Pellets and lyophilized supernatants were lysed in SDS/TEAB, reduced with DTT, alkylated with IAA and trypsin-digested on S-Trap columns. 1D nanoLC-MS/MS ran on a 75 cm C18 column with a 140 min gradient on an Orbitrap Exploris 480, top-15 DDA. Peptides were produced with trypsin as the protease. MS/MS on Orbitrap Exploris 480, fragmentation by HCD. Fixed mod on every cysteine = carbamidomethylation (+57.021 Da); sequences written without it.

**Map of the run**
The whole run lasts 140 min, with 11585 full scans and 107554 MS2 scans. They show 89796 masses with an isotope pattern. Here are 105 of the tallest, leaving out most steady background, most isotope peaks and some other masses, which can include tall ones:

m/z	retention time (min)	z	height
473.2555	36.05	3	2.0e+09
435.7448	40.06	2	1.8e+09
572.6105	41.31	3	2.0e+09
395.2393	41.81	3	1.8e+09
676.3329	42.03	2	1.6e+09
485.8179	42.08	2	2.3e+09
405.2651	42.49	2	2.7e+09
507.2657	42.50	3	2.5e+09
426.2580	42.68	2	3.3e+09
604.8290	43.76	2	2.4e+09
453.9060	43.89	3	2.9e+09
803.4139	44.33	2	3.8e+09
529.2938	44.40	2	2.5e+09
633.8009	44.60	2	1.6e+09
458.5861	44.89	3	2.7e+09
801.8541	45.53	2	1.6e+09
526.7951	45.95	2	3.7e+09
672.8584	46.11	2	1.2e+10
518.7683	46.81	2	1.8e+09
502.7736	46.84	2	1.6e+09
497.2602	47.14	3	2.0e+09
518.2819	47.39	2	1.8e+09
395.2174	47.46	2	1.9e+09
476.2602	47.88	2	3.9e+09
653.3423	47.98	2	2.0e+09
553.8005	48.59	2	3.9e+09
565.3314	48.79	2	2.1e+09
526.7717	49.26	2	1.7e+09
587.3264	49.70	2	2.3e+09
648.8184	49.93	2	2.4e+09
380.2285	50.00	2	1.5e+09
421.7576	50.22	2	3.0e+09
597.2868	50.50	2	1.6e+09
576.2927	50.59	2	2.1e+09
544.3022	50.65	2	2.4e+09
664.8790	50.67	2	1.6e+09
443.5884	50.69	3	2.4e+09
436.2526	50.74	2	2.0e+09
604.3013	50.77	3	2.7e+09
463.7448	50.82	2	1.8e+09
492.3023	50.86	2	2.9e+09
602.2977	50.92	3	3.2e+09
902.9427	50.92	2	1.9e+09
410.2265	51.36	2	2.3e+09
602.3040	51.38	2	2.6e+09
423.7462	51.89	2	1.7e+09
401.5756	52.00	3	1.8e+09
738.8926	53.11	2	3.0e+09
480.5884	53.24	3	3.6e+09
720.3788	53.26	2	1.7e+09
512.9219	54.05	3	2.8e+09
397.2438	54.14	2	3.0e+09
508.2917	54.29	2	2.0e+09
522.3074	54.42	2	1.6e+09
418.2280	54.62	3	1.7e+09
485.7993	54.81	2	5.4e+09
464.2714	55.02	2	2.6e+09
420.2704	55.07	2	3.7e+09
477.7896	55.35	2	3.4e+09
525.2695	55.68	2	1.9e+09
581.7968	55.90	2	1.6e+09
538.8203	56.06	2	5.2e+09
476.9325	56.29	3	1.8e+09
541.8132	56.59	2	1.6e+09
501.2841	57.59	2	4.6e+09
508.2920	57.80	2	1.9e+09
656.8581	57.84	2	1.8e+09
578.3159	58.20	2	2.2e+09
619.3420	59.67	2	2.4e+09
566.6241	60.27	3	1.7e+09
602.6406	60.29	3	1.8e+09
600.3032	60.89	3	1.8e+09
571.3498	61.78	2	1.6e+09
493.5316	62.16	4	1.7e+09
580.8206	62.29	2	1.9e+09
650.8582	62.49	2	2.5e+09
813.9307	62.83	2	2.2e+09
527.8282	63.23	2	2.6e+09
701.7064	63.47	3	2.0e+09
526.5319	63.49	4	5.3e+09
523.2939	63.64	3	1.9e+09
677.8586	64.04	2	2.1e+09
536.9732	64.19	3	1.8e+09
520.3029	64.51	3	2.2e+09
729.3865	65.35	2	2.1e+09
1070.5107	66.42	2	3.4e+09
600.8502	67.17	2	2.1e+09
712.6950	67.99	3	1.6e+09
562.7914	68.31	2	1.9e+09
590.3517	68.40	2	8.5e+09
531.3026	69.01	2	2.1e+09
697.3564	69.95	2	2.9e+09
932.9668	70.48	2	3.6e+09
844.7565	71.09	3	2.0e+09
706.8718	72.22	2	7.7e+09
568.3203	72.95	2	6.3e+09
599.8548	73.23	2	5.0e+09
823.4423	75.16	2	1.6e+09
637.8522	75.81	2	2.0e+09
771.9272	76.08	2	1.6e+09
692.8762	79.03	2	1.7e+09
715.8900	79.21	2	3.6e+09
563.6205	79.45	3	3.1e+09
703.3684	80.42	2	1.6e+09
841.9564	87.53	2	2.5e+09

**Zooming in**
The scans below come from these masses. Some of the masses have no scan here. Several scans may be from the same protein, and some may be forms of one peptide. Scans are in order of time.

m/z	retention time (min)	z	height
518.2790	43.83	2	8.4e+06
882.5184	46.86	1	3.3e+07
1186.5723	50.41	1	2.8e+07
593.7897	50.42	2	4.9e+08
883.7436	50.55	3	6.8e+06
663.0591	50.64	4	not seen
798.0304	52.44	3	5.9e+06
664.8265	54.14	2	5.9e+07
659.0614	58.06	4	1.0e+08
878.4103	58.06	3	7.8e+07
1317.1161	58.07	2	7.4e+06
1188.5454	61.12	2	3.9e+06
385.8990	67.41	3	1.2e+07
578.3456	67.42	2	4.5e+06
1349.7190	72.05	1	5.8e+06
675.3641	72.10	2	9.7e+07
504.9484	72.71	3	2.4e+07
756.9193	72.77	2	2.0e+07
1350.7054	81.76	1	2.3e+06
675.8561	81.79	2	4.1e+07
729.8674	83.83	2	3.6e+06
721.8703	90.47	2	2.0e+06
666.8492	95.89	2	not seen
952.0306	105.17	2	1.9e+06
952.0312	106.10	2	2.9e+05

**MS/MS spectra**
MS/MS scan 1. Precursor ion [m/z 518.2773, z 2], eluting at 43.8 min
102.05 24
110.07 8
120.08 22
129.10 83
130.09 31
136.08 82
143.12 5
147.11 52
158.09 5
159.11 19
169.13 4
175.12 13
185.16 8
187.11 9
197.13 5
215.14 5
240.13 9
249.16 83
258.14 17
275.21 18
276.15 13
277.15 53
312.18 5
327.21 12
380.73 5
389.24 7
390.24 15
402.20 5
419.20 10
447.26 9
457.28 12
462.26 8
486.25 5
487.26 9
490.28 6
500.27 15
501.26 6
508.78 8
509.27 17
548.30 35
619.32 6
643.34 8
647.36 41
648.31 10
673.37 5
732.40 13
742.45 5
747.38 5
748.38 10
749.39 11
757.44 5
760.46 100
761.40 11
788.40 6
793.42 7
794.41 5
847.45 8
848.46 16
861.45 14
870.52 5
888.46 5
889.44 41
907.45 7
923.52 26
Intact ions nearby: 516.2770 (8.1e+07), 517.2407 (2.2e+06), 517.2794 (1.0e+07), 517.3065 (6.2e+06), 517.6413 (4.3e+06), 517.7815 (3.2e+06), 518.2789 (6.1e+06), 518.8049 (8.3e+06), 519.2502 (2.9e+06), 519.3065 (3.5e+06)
Identified fragments: none
Putative IDs: unknown
Some peaks fit a peptide that may have been co-isolated: LYLVTGDKK [z=2] - 147.11: y1, 275.21: y2, 277.15: b2, 390.24: b3, 447.26: y4, 548.30: y5, 760.46: y7, 923.52: y8

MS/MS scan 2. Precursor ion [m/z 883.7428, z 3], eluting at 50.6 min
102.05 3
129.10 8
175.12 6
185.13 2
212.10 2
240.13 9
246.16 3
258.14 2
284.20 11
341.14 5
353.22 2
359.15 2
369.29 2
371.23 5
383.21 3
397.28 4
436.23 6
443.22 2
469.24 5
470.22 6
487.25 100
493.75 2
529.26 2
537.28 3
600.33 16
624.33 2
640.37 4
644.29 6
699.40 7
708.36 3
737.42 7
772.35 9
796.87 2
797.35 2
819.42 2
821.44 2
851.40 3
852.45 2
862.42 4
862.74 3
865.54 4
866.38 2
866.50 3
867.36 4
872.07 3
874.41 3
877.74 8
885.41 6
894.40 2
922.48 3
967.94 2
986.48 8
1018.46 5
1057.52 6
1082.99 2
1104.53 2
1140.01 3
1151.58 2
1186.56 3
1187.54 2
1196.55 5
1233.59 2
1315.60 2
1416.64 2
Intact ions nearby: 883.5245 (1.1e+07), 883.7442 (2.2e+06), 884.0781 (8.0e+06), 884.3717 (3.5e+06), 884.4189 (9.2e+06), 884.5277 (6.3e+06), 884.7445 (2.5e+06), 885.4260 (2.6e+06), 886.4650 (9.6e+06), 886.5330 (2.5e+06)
Identified fragments: 102.05: a1, 175.12: y1, 240.13: b2-H2O, 246.16: y2, 258.14: b2, 341.14: internal QET-H2O, 353.22: b3-H2O, 359.15: internal QET, 371.23: b3, 383.21: y3, 443.22: y7++, 493.75: y8++, 529.26: y9++, 644.29: y5, 708.36: y6-CH4SO, 772.35: y6, 796.87: b13++, 821.44: y7-CH4SO, 862.42: b7, 877.74: precursor-H2O+++, 894.40: y15++, 922.48: y8-CH4SO, 967.94: y16++, 986.48: y8, 1018.46: y17++, 1057.52: y9, 1082.99: y18++, 1104.53: b9, 1140.01: y19++, 1186.56: y10, 1187.54: y20-H2O++, 1196.55: y20++, 1233.59: b10, 1315.60: y11, 1416.64: y12
Putative IDs:
  EKLNETFNQETEEATLQNM[Oxidation]HAR [99%]
Protein: Peptidylprolyl isomerase (DWX27_04350, A0AAQ0LQM7, Bacteroides intestinalis)

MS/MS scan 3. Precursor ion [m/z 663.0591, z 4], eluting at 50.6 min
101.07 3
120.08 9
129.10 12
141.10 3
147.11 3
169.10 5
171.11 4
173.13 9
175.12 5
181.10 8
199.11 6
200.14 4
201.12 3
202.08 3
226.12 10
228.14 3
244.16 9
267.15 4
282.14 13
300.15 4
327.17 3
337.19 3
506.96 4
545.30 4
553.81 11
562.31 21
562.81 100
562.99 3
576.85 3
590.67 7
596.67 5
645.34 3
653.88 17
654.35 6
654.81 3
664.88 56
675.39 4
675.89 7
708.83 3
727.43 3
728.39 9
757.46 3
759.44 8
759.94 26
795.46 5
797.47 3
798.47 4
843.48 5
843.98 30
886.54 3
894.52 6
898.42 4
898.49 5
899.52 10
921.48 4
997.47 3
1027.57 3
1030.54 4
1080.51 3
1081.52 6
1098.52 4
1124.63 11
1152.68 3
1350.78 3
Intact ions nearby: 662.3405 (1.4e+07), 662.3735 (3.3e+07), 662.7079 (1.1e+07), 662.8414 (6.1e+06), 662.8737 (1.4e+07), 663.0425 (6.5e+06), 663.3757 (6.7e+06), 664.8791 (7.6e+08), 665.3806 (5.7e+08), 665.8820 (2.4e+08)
Identified fragments: 101.07: immonium Q, 120.08: immonium F, 175.12: y1, 708.83: y12++
Putative IDs:
  EKLNETFNQETEEATLQNM[Oxidation]HAR [60%]
Protein: Peptidylprolyl isomerase (DWX27_04350, A0AAQ0LQM7, Bacteroides intestinalis), if the peptide is right

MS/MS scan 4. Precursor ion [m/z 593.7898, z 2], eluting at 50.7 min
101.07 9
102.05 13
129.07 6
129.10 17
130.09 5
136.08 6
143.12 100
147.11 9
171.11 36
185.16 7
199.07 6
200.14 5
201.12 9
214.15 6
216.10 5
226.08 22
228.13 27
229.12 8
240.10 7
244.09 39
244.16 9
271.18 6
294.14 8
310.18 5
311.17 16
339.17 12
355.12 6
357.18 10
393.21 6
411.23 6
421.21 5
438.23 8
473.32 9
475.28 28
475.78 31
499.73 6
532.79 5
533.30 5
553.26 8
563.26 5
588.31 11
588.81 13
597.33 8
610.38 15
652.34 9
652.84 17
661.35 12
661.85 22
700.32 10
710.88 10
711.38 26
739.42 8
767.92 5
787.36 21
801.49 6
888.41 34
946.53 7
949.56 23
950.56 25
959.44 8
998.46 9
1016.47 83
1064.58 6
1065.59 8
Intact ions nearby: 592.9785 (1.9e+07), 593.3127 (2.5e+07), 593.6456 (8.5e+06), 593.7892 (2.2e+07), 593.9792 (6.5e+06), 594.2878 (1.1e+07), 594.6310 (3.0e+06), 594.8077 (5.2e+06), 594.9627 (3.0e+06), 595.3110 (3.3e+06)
Identified fragments: 101.07: immonium Q, 129.07: internal GA, 129.10: y1-H2O, 130.09: y1-NH3, 136.08: immonium Y, 143.12: a2, 147.11: y1, 171.11: b2, 200.14: a3, 228.13: b3, 310.18: y2, 421.21: y3-NH3, 438.23: y3, 499.73: y9-H2O++, 553.26: y4, 700.32: y5, 787.36: y6, 888.41: y7, 959.44: y8, 998.46: y9-H2O, 1016.47: y9
Putative IDs:
  AVGATSFDQYK [99%]
Protein: Peptidylprolyl isomerase (DWX27_04350, A0AAQ0LQM7, Bacteroides intestinalis)
Probably co-isolated: ENIVEQDPLEHGIRK [z=3] - 244.09: b2, 357.18: b3, 473.32: y4, 610.38: y5, 739.42: y6, 949.56: y8, 1064.58: y9

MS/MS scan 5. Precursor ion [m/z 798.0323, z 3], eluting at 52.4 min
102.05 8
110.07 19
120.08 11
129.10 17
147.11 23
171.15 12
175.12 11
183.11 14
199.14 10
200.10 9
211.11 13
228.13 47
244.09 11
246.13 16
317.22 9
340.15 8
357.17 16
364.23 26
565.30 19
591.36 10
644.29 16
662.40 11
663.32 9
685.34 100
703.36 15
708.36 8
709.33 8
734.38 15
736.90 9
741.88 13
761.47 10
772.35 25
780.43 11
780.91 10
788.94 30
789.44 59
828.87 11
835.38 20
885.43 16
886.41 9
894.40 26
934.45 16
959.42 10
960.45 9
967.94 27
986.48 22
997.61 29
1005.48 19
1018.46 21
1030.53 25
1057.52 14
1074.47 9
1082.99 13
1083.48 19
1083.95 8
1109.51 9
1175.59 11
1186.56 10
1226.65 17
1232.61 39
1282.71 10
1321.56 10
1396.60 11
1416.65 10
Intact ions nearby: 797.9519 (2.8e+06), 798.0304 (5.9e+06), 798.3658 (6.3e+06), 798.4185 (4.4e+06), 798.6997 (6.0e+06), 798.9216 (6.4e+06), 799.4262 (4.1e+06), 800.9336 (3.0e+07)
Against scan 2, the neutral mass is about 257.13 Da lighter. Recurring here: that scan's y8, y9, y10, y12, y15++, y16++, y17++ and y18++.
Identified fragments: 102.05: immonium E, 110.07: immonium H, 120.08: immonium F, 175.12: y1, 211.11: b2-NH3, 228.13: b2, 340.15: b3-NH3, 357.17: b3, 644.29: y5, 772.35: y6, 828.87: y14-NH3++, 885.43: y7, 894.40: y15++, 959.42: b8-NH3, 967.94: y16++, 986.48: y8, 1018.46: y17++, 1057.52: y9, 1074.47: y18-NH3++, 1082.99: y18++, 1109.51: b19++, 1186.56: y10, 1416.65: y12
Putative IDs:
  LNETFNQETEEATLQNM[Oxidation]HAR [99%]
Protein: Peptidylprolyl isomerase (DWX27_04350, A0AAQ0LQM7, Bacteroides intestinalis)
Probably co-isolated: ILHGGLAVGDSGSDGIK [z=2] - 147.11: y1, 317.22: y3, 364.23: b3, 591.36: b6, 662.40: b7, 761.47: b8, 835.38: y9, 934.45: y10, 1005.48: y11, 1175.59: y13, 1232.61: y14

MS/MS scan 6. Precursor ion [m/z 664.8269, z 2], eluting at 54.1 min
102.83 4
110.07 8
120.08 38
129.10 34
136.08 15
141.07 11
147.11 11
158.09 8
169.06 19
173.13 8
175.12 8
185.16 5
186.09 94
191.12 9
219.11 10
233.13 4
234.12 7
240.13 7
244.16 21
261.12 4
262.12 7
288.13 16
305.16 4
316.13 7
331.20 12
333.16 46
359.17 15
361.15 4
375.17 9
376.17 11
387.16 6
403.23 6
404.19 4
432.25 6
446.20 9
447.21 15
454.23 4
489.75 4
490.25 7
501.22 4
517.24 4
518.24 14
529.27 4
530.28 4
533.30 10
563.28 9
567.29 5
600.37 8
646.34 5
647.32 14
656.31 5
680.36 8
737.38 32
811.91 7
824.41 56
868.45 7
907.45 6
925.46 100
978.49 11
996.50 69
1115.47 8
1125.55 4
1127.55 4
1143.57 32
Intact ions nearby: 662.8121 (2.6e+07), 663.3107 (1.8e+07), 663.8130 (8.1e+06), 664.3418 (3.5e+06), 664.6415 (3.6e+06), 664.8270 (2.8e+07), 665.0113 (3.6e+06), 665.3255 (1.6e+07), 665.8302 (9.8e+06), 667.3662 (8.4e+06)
Identified fragments: 120.08: immonium F, 129.10: y1-H2O, 147.11: y1, 158.09: a2, 169.06: b2-NH3, 186.09: b2, 191.12: internal FA-CO, 219.11: internal FA, 234.12: internal NF-CO, 244.16: y2, 262.12: internal NF, 305.16: a3, 316.13: b3-NH3, 331.20: y3, 333.16: b3, 432.25: y4, 454.23: y9-H2O++, 489.75: y10-H2O++, 533.30: y5, 563.28: y11-H2O++, 656.31: precursor-NH3++, 680.36: y6, 737.38: y7, 824.41: y8, 907.45: y9-H2O, 925.46: y9, 978.49: y10-H2O, 996.50: y10, 1125.55: y11-H2O, 1143.57: y11
Putative IDs:
  ANFATSGFTTSPK [99%]
Protein: DUF4925 domain-containing protein (BILFYP9_00531, A0A6N2RB83, Bacteroides intestinalis)

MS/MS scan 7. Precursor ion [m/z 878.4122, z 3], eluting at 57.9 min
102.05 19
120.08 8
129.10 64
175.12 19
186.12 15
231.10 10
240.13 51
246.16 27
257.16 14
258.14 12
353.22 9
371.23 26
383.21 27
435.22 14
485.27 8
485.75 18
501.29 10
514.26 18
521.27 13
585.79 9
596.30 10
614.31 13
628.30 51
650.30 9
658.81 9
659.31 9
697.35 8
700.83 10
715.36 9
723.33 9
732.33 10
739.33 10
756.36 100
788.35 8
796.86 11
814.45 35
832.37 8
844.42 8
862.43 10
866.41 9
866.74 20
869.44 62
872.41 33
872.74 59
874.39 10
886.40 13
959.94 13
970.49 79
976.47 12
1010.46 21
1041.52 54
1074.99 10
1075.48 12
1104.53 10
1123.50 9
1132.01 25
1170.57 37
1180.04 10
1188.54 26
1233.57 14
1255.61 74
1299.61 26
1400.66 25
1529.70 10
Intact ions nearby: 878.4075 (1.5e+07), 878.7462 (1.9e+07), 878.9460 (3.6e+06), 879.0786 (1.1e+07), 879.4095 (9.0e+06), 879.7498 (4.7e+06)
Compared with scan 2, the neutral mass is about 15.99 Da lighter. Shared peaks include scan 2's b3, b7, b9, b10, b13++, y1, y2 and y3. Shifted by that mass, divided by the ion's charge: that scan's y5 to 628.30, y6 to 756.36, y7++ to 435.22, y8 to 970.49, y8++ to 485.75.
Identified fragments: 102.05: a1, 120.08: immonium F, 175.12: y1, 231.10: internal ET, 240.13: b2-H2O, 246.16: y2, 258.14: b2, 353.22: b3-H2O, 371.23: b3, 383.21: y3, 435.22: y7++, 485.27: b4, 485.75: y8++, 514.26: y4, 521.27: y9++, 585.79: y10++, 596.30: b5-H2O, 614.31: b5, 628.30: y5, 650.30: y11++, 658.81: b11-H2O++, 659.31: b11-H2O++ isotope, 697.35: b6-H2O, 700.83: y12++, 715.36: b6, 723.33: b12-H2O++, 732.33: b12++, 739.33: y6-NH3, 756.36: y6, 788.35: b13-NH3++, 796.86: b13++, 832.37: b14++, 844.42: b7-H2O, 862.43: b7, 869.44: y7, 872.41: precursor-H2O+++, 872.74: precursor-NH3+++, 874.39: b15-NH3++, 886.40: y15++, 959.94: y16++, 970.49: y8, 976.47: b8, 1010.46: y17++, 1041.52: y9, 1104.53: b9, 1123.50: y19-NH3++, 1132.01: y19++, 1170.57: y10, 1180.04: y20-NH3++, 1188.54: y20++, 1233.57: b10, 1299.61: y11, 1400.66: y12, 1529.70: y13
Putative IDs:
  EKLNETFNQETEEATLQNMHAR [99%]
Protein: Peptidylprolyl isomerase (DWX27_04350, A0AAQ0LQM7, Bacteroides intestinalis)

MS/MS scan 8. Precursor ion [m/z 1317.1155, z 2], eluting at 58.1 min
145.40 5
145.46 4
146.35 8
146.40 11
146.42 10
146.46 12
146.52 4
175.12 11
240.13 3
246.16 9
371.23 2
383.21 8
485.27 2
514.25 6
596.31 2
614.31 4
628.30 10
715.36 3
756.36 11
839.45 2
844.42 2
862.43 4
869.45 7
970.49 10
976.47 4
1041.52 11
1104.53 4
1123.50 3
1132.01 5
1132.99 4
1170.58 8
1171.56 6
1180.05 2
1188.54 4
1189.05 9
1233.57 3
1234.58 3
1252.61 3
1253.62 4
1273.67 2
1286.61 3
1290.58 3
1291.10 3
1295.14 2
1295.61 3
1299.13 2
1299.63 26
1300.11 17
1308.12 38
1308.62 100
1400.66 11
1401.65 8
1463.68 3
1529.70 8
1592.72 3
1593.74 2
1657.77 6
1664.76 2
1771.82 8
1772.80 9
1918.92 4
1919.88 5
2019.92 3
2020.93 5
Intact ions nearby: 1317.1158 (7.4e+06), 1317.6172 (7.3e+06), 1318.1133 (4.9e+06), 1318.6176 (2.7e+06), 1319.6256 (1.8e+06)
The same neutral mass as scan 7, in a different charge state and at about the same time. Shared peaks include scan 7's y8, y9, y10, y11, y12, y13, y19++ and y20++.
Identified fragments: 175.12: y1, 240.13: b2-H2O, 246.16: y2, 371.23: b3, 383.21: y3, 485.27: b4, 514.25: y4, 596.31: b5-H2O, 614.31: b5, 628.30: y5, 715.36: b6, 756.36: y6, 844.42: b7-H2O, 862.43: b7, 869.45: y7, 970.49: y8, 976.47: b8, 1041.52: y9, 1104.53: b9, 1123.50: y19-NH3++, 1132.01: y19++, 1170.58: y10, 1180.05: y20-NH3++, 1188.54: y20++, 1189.05: y20++ isotope, 1233.57: b10, 1234.58: b10 isotope, 1252.61: y21++, 1299.63: y11, 1308.12: precursor-H2O++, 1308.62: precursor-NH3++, 1400.66: y12, 1463.68: b12, 1529.70: y13, 1592.72: b13, 1657.77: y14, 1771.82: y15, 2019.92: y17, 2020.93: y17 isotope
Putative IDs:
  EKLNETFNQETEEATLQNMHAR [99%]
Protein: Peptidylprolyl isomerase (DWX27_04350, A0AAQ0LQM7, Bacteroides intestinalis)

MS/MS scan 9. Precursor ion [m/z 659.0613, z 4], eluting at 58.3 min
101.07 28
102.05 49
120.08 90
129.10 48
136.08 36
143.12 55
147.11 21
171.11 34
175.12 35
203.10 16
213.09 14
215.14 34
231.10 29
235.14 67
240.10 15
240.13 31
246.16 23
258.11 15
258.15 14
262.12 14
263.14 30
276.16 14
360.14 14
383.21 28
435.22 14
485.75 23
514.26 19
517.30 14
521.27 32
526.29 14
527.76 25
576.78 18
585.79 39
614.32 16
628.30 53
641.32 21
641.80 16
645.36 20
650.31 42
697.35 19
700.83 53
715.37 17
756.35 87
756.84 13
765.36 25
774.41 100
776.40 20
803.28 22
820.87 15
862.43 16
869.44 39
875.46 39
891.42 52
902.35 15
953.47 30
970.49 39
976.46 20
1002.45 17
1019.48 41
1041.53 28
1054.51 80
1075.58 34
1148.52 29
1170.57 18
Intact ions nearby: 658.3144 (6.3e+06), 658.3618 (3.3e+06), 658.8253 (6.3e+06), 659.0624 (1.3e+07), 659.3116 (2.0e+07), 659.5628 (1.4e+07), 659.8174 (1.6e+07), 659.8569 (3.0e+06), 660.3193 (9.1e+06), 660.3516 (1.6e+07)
Same neutral mass as scan 8, at another charge and at about the same time. Shared peaks include scan 8's y3, y4, y5, y6, y7, y8, y9 and y10.
Identified fragments: 101.07: immonium Q, 102.05: a1, 120.08: immonium F, 175.12: y1, 203.10: internal ET-CO, 213.09: internal ET-H2O, 215.14: internal TL, 231.10: internal ET, 240.10: internal QE-H2O, 240.13: b2-H2O, 246.16: y2, 258.11: internal QE, 258.15: b2, 262.12: internal FN, 360.14: internal ETE, 383.21: y3, 435.22: y7++, 485.75: y8++, 514.26: y4, 521.27: y9++, 576.78: y10-H2O++, 585.79: y10++, 614.32: b5, 628.30: y5, 641.80: y11-NH3++, 650.31: y11++, 697.35: b6-H2O, 700.83: y12++, 715.37: b6, 756.35: y6, 756.84: y13-NH3++, 765.36: y13++, 820.87: y14-NH3++, 862.43: b7, 869.44: y7, 953.47: y8-NH3, 970.49: y8, 1041.53: y9, 1170.57: y10
Putative IDs:
  EKLNETFNQETEEATLQNMHAR [98%]
Protein: Peptidylprolyl isomerase (DWX27_04350, A0AAQ0LQM7, Bacteroides intestinalis)
Probably co-isolated: GLEQDMQQIEK [z=2] - 147.11: y1, 171.11: b2, 276.16: y2, 517.30: y4, 645.36: y5, 776.40: y6, 891.42: y7, 1019.48: y8, 1148.52: y9

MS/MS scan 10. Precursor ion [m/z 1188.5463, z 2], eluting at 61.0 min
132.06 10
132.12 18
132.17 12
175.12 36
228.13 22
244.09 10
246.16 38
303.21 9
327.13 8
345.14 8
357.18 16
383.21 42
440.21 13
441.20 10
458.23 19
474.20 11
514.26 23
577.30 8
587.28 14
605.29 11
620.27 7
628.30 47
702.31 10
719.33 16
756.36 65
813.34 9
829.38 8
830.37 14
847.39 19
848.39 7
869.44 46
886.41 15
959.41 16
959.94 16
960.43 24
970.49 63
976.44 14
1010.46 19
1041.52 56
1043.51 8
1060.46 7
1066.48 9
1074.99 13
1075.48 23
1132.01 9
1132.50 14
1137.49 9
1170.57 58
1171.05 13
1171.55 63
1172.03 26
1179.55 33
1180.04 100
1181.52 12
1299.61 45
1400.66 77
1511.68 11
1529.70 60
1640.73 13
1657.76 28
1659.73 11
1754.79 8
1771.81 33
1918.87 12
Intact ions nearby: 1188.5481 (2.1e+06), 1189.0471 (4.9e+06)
Relative to scan 5, this peptide measures about 16.00 Da lighter. Recurring here: scan 5's b2, b3 and y1. Shifted by that mass: that scan's y5 to 628.30, y6 to 756.36, y7 to 869.44, y8 to 970.49, y9 to 1041.52.
Identified fragments: 175.12: y1, 228.13: b2, 244.09: internal NE, 246.16: y2, 327.13: internal NET-H2O, 345.14: internal NET, 357.18: b3, 383.21: y3, 440.21: b4-H2O, 441.20: b4-NH3, 458.23: b4, 514.26: y4, 577.30: a5, 587.28: b5-H2O, 605.29: b5, 628.30: y5, 702.31: b6-NH3, 719.33: b6, 756.36: y6, 829.38: y14++, 830.37: b7-NH3, 847.39: b7, 869.44: y7, 886.41: y15++, 959.41: b8-NH3, 959.94: y16++, 970.49: y8, 976.44: b8, 1010.46: y17++, 1041.52: y9, 1060.46: b9-NH3, 1066.48: y18-NH3++, 1074.99: y18++, 1132.01: y19++, 1170.57: y10, 1179.55: precursor-H2O++, 1299.61: y11, 1400.66: y12, 1511.68: y13-H2O, 1529.70: y13, 1640.73: y14-NH3, 1657.76: y14, 1771.81: y15, 1918.87: y16
Putative IDs:
  LNETFNQETEEATLQNMHAR [99%]
Protein: Peptidylprolyl isomerase (DWX27_04350, A0AAQ0LQM7, Bacteroides intestinalis)

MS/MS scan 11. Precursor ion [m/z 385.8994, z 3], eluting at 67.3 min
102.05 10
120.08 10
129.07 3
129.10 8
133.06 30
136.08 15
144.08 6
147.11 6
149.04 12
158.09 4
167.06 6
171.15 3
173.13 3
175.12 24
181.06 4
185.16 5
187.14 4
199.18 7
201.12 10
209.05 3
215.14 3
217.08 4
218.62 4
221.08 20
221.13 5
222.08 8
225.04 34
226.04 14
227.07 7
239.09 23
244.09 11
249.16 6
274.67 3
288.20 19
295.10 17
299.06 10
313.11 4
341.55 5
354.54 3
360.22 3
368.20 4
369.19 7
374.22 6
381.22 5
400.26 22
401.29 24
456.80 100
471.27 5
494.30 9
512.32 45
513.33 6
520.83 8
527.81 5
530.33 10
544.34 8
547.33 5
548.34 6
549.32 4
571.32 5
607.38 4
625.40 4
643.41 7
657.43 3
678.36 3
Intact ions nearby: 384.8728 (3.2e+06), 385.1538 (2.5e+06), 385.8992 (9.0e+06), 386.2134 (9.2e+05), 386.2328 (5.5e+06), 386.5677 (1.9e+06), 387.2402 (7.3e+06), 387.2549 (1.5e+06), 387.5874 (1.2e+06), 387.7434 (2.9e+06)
Identified fragments: 102.05: immonium E, 158.09: y1-NH3, 175.12: y1, 227.07: b2-NH3, 244.09: b2, 288.20: y2, 400.26: y6++, 401.29: y3, 456.80: y7++, 512.32: y4-H2O, 520.83: y8++, 530.33: y4, 625.40: y5-H2O, 643.41: y5
Putative IDs:
  DQLRLELIR [50%]
  DQLRLELLR [50%]
These differ only by I and L, which have the same mass.
Protein: Peptidylprolyl isomerase (DWX27_04350, A0AAQ0LQM7, Bacteroides intestinalis)

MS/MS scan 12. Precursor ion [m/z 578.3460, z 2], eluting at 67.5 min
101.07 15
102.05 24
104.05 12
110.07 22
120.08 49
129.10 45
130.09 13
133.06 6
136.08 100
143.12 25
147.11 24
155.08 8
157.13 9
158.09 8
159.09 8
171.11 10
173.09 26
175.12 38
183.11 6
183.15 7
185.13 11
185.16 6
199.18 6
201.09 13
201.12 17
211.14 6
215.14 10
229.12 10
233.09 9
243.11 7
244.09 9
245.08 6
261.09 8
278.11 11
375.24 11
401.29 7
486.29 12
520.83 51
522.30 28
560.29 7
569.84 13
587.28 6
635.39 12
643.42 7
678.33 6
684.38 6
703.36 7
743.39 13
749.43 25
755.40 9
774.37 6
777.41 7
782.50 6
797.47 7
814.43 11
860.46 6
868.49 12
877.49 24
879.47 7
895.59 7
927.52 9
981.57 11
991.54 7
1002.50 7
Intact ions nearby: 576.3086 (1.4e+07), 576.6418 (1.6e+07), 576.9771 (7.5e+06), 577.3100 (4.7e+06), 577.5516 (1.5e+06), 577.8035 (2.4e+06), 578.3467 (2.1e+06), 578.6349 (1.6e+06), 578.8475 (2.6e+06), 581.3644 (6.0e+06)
Identified fragments: 101.07: immonium Q, 102.05: immonium E, 158.09: y1-NH3, 175.12: y1, 244.09: b2, 401.29: y3, 520.83: y8++, 569.84: precursor-NH3++, 643.42: y5, 755.40: b6, 868.49: b7, 981.57: b8
Putative IDs:
  DQLRLELIR [50%]
  DQLRLELLR [50%]
These differ only by I and L, which have the same mass.
Protein: Peptidylprolyl isomerase (DWX27_04350, A0AAQ0LQM7, Bacteroides intestinalis)

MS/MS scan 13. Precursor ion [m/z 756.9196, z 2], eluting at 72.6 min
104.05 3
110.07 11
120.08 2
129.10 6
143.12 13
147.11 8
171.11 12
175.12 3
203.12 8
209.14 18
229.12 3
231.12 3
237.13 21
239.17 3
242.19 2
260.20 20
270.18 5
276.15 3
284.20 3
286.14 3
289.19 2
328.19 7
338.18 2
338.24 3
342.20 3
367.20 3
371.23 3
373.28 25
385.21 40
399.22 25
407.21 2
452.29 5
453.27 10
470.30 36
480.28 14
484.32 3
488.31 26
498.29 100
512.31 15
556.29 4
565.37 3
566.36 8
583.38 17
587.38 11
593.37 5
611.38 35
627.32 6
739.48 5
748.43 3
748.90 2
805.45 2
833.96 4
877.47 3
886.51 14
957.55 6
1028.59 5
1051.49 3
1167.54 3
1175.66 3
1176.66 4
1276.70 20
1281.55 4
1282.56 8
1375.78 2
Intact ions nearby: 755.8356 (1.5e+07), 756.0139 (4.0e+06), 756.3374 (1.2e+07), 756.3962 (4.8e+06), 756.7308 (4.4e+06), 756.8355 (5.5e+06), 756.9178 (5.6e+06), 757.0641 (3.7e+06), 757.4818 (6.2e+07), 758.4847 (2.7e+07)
Identified fragments: 110.07: immonium H, 120.08: immonium F, 175.12: y1, 209.14: a2, 237.13: b2, 338.18: b3, 556.29: b5, 627.32: b6, 886.51: y8, 957.55: y9, 1028.59: y10, 1175.66: y11, 1176.66: y11 isotope, 1276.70: y12, 1375.78: y13
Putative IDs:
  HVTFAAPAYVPALR [99%]
Protein: Peptidylprolyl isomerase (DWX27_04350, A0AAQ0LQM7, Bacteroides intestinalis)

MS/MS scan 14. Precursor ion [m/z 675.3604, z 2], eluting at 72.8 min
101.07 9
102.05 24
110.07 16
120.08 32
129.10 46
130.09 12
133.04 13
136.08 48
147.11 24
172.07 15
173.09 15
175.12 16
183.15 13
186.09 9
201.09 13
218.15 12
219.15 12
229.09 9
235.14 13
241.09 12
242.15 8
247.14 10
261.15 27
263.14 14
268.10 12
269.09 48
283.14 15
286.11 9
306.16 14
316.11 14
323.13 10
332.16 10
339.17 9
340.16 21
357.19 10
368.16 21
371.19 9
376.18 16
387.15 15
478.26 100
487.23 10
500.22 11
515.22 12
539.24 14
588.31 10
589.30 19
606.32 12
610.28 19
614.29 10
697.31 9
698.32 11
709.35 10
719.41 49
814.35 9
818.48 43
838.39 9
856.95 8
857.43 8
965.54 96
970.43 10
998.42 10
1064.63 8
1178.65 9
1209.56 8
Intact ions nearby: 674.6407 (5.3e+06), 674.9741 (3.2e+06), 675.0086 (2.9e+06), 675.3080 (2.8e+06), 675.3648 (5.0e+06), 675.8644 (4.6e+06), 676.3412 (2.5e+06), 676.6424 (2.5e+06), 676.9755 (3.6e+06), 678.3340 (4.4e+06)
Identified fragments: 101.07: immonium Q, 120.08: immonium F, 129.10: y1-H2O, 130.09: y1-NH3, 136.08: immonium Y, 147.11: y1, 172.07: b2, 218.15: y2, 219.15: internal VF-CO, 229.09: b3, 242.15: internal LQ, 247.14: internal VF, 268.10: b4-H2O, 269.09: b4-NH3, 286.11: b4, 332.16: internal PYA, 368.16: b5-NH3, 478.26: y4, 515.22: b6-NH3, 589.30: y5-NH3, 606.32: y5, 614.29: b7-NH3, 719.41: y6, 818.48: y7, 965.54: y8, 1178.65: y11
Putative IDs:
  GNGGVFVLQPYAK [98%]
Protein: Peptidylprolyl isomerase (DWX27_04350, A0AAQ0LQM7, Bacteroides intestinalis)

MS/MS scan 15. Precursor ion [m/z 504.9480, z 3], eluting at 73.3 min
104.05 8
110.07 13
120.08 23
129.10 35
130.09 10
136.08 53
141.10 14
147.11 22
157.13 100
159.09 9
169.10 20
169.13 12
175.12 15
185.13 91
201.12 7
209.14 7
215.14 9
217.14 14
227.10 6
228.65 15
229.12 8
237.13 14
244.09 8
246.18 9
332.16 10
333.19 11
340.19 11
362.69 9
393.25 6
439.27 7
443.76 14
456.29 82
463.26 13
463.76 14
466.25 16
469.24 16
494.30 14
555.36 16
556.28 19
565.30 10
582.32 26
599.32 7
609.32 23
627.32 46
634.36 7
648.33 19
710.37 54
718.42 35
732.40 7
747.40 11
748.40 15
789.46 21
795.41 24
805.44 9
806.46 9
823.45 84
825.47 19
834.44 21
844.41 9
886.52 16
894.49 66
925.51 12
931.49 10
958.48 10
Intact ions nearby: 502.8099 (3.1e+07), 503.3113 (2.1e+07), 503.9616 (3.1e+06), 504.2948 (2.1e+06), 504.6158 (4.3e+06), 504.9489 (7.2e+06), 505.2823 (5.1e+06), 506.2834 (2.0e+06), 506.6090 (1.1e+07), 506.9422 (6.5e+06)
Same neutral mass as scan 13, at another charge. Shared peaks include that scan's b2, b5, b6, y1 and y8.
Identified fragments: 110.07: immonium H, 120.08: immonium F, 136.08: immonium Y, 175.12: y1, 209.14: a2, 228.65: y4++, 237.13: b2, 332.16: internal PAY, 362.69: b7++, 439.27: y4-NH3, 443.76: y8++, 456.29: y4, 555.36: y5, 556.28: b5, 627.32: b6, 718.42: y6, 789.46: y7, 795.41: b8, 886.52: y8, 958.48: b9
Putative IDs:
  HVTFAAPAYVPALR [99%]
Protein: Peptidylprolyl isomerase (DWX27_04350, A0AAQ0LQM7, Bacteroides intestinalis)

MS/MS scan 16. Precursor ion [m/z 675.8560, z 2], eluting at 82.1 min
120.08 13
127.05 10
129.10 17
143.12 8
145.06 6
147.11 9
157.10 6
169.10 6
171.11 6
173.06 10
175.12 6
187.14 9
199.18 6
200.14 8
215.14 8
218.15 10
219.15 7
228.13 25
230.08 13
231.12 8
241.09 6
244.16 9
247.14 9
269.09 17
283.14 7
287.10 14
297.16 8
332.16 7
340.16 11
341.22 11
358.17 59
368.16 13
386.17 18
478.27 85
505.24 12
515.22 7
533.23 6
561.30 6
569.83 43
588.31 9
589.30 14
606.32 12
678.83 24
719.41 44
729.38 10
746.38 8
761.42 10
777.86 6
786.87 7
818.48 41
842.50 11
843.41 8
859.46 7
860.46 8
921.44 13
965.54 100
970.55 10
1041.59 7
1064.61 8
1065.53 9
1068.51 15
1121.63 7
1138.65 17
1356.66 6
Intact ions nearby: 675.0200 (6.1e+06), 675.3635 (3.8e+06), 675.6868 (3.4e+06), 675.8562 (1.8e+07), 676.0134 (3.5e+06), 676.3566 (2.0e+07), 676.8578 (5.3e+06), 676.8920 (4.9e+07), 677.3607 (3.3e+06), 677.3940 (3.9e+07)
Compared with scan 14, the neutral mass is about 0.99 Da heavier. Recurring here: that scan's y1, y2, y4, y5, y6, y7 and y8. Moved by the same mass: that scan's b4 to 287.10.
Identified fragments: 120.08: immonium F, 129.10: y1-H2O, 145.06: a2, 147.11: y1, 157.10: internal GV, 173.06: b2, 200.14: y2-H2O, 218.15: y2, 219.15: internal VF-CO, 230.08: b3, 247.14: internal VF, 269.09: b4-H2O, 287.10: b4, 332.16: internal PYA, 341.22: internal VLQ, 358.17: a5, 368.16: b5-H2O, 386.17: b5, 478.27: y4, 505.24: a6, 515.22: b6-H2O, 533.23: b6, 589.30: y5-NH3, 606.32: y5, 719.41: y6, 818.48: y7, 965.54: y8, 1064.61: y9, 1121.63: y10
Putative IDs:
  GN[Deamidated]GGVFVLQPYAK [98%]
Protein: Peptidylprolyl isomerase (DWX27_04350, A0AAQ0LQM7, Bacteroides intestinalis)

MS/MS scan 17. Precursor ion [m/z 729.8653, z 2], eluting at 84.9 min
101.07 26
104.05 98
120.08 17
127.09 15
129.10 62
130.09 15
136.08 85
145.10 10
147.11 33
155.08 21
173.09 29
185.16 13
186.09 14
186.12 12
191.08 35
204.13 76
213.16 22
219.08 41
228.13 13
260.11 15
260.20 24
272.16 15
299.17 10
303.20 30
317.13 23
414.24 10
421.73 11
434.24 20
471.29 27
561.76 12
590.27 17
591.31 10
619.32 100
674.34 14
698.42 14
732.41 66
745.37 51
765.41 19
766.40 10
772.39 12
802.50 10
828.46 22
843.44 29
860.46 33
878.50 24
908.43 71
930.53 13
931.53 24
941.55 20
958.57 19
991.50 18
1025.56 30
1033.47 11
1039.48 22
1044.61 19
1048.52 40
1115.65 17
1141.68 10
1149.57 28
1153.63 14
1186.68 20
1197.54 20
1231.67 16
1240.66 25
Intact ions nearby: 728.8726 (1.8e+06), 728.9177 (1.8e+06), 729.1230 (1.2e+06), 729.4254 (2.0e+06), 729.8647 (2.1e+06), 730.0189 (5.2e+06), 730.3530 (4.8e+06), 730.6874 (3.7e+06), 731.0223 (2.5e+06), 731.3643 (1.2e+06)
Identified fragments: 101.07: immonium Q, 104.05: immonium M, 120.08: immonium F, 129.10: y1-H2O, 130.09: y1-NH3, 136.08: immonium Y, 147.11: y1, 155.08: b2-CH4SO, 191.08: a2, 219.08: b2, 260.20: y2, 765.41: y6, 878.50: y7, 1025.56: y8, 1153.63: y9, 1240.66: y10
Putative IDs:
  M[Oxidation]ASQFLNDLYLK [99%]
Protein: Peptidylprolyl isomerase (DWX27_04350, A0AAQ0LQM7, Bacteroides intestinalis)
Probably co-isolated: TSEKDLAYMTGMQIGQMVGK [z=3] - 204.13: y2, 303.20: y3, 434.24: y4, 619.32: y6, 674.34: b6, 732.41: y7, 745.37: b7, 860.46: y8, 908.43: b8, 991.50: y9, 1039.48: b9, 1048.52: y10, 1149.57: y11, 1197.54: b11

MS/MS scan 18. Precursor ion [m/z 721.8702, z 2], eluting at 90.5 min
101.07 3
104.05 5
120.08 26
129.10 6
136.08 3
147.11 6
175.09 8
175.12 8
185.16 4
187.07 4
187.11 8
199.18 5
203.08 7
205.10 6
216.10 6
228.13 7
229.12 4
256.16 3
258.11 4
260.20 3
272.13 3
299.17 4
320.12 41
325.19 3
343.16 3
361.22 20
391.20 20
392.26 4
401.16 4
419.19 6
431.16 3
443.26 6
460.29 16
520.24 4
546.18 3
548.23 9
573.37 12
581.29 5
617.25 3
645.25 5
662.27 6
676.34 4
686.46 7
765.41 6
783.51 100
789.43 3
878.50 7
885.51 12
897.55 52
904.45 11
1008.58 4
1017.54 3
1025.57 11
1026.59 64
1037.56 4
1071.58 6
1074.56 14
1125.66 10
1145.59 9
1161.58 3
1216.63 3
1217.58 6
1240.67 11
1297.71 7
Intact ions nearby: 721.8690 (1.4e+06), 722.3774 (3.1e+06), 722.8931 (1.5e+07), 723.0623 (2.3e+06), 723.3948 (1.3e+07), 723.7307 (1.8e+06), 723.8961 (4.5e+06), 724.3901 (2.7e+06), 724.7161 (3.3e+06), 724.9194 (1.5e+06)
Against scan 17, the neutral mass is about 15.99 Da lighter. Shared peaks include that scan's y1, y2, y6, y7 and y8. Moved by the same mass: scan 17's b2 to 203.08.
Identified fragments: 101.07: immonium Q, 104.05: immonium M, 120.08: immonium F, 129.10: y1-H2O, 136.08: immonium Y, 147.11: y1, 175.09: a2, 203.08: b2, 260.20: y2, 765.41: y6, 878.50: y7, 1025.57: y8
Putative IDs:
  MASQFLNDLYLK [90%]
Protein: Peptidylprolyl isomerase (DWX27_04350, A0AAQ0LQM7, Bacteroides intestinalis)
Probably co-isolated: AGVAAGIDIDAFAPR [z=2] - 175.12: y1, 228.13: b3, 299.17: b4, 676.34: y6, 789.43: y7, 904.45: y8, 1017.54: y9, 1074.56: y10, 1145.59: y11, 1216.63: y12

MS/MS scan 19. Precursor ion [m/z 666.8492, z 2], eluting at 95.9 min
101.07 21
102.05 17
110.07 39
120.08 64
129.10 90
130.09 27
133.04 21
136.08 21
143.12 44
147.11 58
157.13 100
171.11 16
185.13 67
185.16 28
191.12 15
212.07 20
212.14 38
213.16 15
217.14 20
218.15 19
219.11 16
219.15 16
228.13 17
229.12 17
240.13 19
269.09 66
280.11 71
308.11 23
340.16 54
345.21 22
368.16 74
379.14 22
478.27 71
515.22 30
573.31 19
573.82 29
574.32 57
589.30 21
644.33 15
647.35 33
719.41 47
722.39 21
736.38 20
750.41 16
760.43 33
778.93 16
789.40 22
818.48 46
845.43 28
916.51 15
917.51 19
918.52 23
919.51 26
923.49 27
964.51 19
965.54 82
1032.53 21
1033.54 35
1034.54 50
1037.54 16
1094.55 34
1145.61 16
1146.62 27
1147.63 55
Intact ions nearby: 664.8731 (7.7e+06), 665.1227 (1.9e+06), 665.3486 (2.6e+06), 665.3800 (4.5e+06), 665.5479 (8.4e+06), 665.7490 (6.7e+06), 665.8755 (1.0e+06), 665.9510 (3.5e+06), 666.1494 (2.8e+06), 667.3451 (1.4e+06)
Compared with scan 14, the neutral mass is about 17.02 Da lighter. Recurring here: scan 14's y1, y2, y4, y6, y7 and y8. Moved by the same mass: that scan's b3 to 212.07, b4 to 269.09.
Identified fragments: 101.07: immonium Q, 120.08: immonium F, 129.10: y1-H2O, 130.09: y1-NH3, 136.08: immonium Y, 147.11: y1, 212.07: b3, 218.15: y2, 269.09: b4, 340.16: a5, 368.16: b5, 478.27: y4, 515.22: b6, 589.30: y5-NH3, 719.41: y6, 818.48: y7, 965.54: y8
Putative IDs:
  GN[Ammonia-loss]GGVFVLQPYAK [70%]
Protein: Peptidylprolyl isomerase (DWX27_04350, A0AAQ0LQM7, Bacteroides intestinalis), if the peptide is right

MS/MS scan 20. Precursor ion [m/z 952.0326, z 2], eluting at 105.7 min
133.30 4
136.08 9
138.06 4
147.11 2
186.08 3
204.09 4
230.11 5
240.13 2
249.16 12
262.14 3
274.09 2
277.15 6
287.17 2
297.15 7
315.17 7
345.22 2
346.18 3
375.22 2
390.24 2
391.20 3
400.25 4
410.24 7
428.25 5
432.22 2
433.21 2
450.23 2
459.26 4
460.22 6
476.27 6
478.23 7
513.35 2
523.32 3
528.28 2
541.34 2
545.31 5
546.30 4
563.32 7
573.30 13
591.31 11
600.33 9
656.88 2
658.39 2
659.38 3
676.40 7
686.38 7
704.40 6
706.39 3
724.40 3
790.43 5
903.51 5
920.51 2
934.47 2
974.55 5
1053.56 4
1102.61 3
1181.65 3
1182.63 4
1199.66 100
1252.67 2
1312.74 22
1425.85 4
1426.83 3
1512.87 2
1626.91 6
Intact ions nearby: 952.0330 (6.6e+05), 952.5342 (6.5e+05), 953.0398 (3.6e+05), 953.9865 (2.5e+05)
Identified fragments: 136.08: immonium Y, 147.11: y1, 249.16: a2, 262.14: y2, 277.15: b2, 297.15: internal PQA, 315.17: internal LNS, 375.22: y3, 391.20: b4, 410.24: internal LPQA, 428.25: internal LNSI, 450.23: a5, 460.22: b5-H2O, 476.27: y4, 478.23: b5, 563.32: a6, 573.30: b6-H2O, 591.31: b6, 600.33: y11++, 656.88: y12++, 676.40: y6, 686.38: b7-H2O, 704.40: b7, 790.43: y7, 903.51: y8, 974.55: y9, 1102.61: y10, 1181.65: y11-H2O, 1182.63: y11-NH3, 1199.66: y11, 1312.74: y12, 1425.85: y13, 1512.87: y14, 1626.91: y16
Putative IDs:
  YLGGSILPQALNSITLDK [99%]
Protein: DUF4925 domain-containing protein (BILFYP9_00531, A0A6N2RB83, Bacteroides intestinalis)

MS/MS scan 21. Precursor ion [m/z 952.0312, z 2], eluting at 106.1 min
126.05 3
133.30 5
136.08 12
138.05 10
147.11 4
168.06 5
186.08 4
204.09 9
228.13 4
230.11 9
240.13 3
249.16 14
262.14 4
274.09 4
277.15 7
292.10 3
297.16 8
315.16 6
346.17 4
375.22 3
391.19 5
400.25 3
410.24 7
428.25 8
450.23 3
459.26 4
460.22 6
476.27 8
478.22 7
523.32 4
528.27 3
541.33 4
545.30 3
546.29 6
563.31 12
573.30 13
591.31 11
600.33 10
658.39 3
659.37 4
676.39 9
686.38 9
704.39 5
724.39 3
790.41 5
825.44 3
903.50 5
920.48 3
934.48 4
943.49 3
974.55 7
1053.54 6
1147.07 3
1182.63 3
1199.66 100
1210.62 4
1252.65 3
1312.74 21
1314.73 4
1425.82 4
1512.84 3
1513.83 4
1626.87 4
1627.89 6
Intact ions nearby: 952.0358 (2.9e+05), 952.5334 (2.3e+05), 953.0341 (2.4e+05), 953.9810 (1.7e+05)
The same precursor as scan 20 and at about the same time. Recurring here: that scan's y7, y8, y9, y11, y11++, y12, y13 and y14.
Identified fragments: 136.08: immonium Y, 147.11: y1, 228.13: internal LN, 249.16: a2, 262.14: y2, 277.15: b2, 297.16: internal PQA, 315.16: internal LNS, 375.22: y3, 391.19: b4, 410.24: internal LPQA, 428.25: internal LNSI, 450.23: a5, 460.22: b5-H2O, 476.27: y4, 478.22: b5, 563.31: a6, 573.30: b6-H2O, 591.31: b6, 600.33: y11++, 659.37: y6-NH3, 676.39: y6, 686.38: b7-H2O, 704.39: b7, 790.41: y7, 903.50: y8, 974.55: y9, 1182.63: y11-NH3, 1199.66: y11, 1210.62: b12-NH3, 1312.74: y12, 1425.82: y13, 1512.84: y14, 1626.87: y16
Putative IDs:
  YLGGSILPQALNSITLDK [99%]
Protein: DUF4925 domain-containing protein (BILFYP9_00531, A0A6N2RB83, Bacteroides intestinalis)

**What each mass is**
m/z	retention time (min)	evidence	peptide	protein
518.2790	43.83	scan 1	unlabelled	-
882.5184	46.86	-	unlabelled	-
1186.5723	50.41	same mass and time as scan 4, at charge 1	AVGATSFDQYK	Peptidylprolyl isomerase (A0AAQ0LQM7)
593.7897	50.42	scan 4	AVGATSFDQYK	Peptidylprolyl isomerase (A0AAQ0LQM7)
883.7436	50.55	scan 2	EKLNETFNQETEEATLQNM[Oxidation]HAR	Peptidylprolyl isomerase (A0AAQ0LQM7)
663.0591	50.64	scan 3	EKLNETFNQETEEATLQNM[Oxidation]HAR (uncertain)	Peptidylprolyl isomerase (A0AAQ0LQM7), if the peptide is right
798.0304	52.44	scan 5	LNETFNQETEEATLQNM[Oxidation]HAR	Peptidylprolyl isomerase (A0AAQ0LQM7)
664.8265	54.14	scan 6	ANFATSGFTTSPK	DUF4925 domain-containing protein (A0A6N2RB83)
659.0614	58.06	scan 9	EKLNETFNQETEEATLQNMHAR	Peptidylprolyl isomerase (A0AAQ0LQM7)
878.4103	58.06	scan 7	EKLNETFNQETEEATLQNMHAR	Peptidylprolyl isomerase (A0AAQ0LQM7)
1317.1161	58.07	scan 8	EKLNETFNQETEEATLQNMHAR	Peptidylprolyl isomerase (A0AAQ0LQM7)
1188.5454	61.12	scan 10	LNETFNQETEEATLQNMHAR	Peptidylprolyl isomerase (A0AAQ0LQM7)
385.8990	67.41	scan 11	DQLRLELIR (I or L uncertain)	Peptidylprolyl isomerase (A0AAQ0LQM7)
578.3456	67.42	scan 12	DQLRLELIR (I or L uncertain)	Peptidylprolyl isomerase (A0AAQ0LQM7)
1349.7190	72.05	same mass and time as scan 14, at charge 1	GNGGVFVLQPYAK	Peptidylprolyl isomerase (A0AAQ0LQM7)
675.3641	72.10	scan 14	GNGGVFVLQPYAK	Peptidylprolyl isomerase (A0AAQ0LQM7)
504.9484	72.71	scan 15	HVTFAAPAYVPALR	Peptidylprolyl isomerase (A0AAQ0LQM7)
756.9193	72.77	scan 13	HVTFAAPAYVPALR	Peptidylprolyl isomerase (A0AAQ0LQM7)
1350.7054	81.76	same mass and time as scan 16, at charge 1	GN[Deamidated]GGVFVLQPYAK	Peptidylprolyl isomerase (A0AAQ0LQM7)
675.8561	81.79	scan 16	GN[Deamidated]GGVFVLQPYAK	Peptidylprolyl isomerase (A0AAQ0LQM7)
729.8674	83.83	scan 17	M[Oxidation]ASQFLNDLYLK	Peptidylprolyl isomerase (A0AAQ0LQM7)
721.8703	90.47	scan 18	MASQFLNDLYLK	Peptidylprolyl isomerase (A0AAQ0LQM7)
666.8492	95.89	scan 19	GN[Ammonia-loss]GGVFVLQPYAK (uncertain)	Peptidylprolyl isomerase (A0AAQ0LQM7), if the peptide is right
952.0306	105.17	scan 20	YLGGSILPQALNSITLDK	DUF4925 domain-containing protein (A0A6N2RB83)
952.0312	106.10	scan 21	YLGGSILPQALNSITLDK	DUF4925 domain-containing protein (A0A6N2RB83)

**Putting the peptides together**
- Scans 2, 4, 5, 7, 8, 9, 10, 11, 12, 13, 14, 15, 16, 17 and 18: 7 peptides of Peptidylprolyl isomerase (DWX27_04350, A0AAQ0LQM7, Bacteroides intestinalis). These scans cover residues 575-583, 596-606, 618-631 and 655-701 of its 712 residues. Scans 3 and 19 may belong here too.
- Scans 6, 20 and 21: 2 peptides of DUF4925 domain-containing protein (BILFYP9_00531, A0A6N2RB83, Bacteroides intestinalis). These scans cover residues 84-101 and 139-151 of its 320 residues.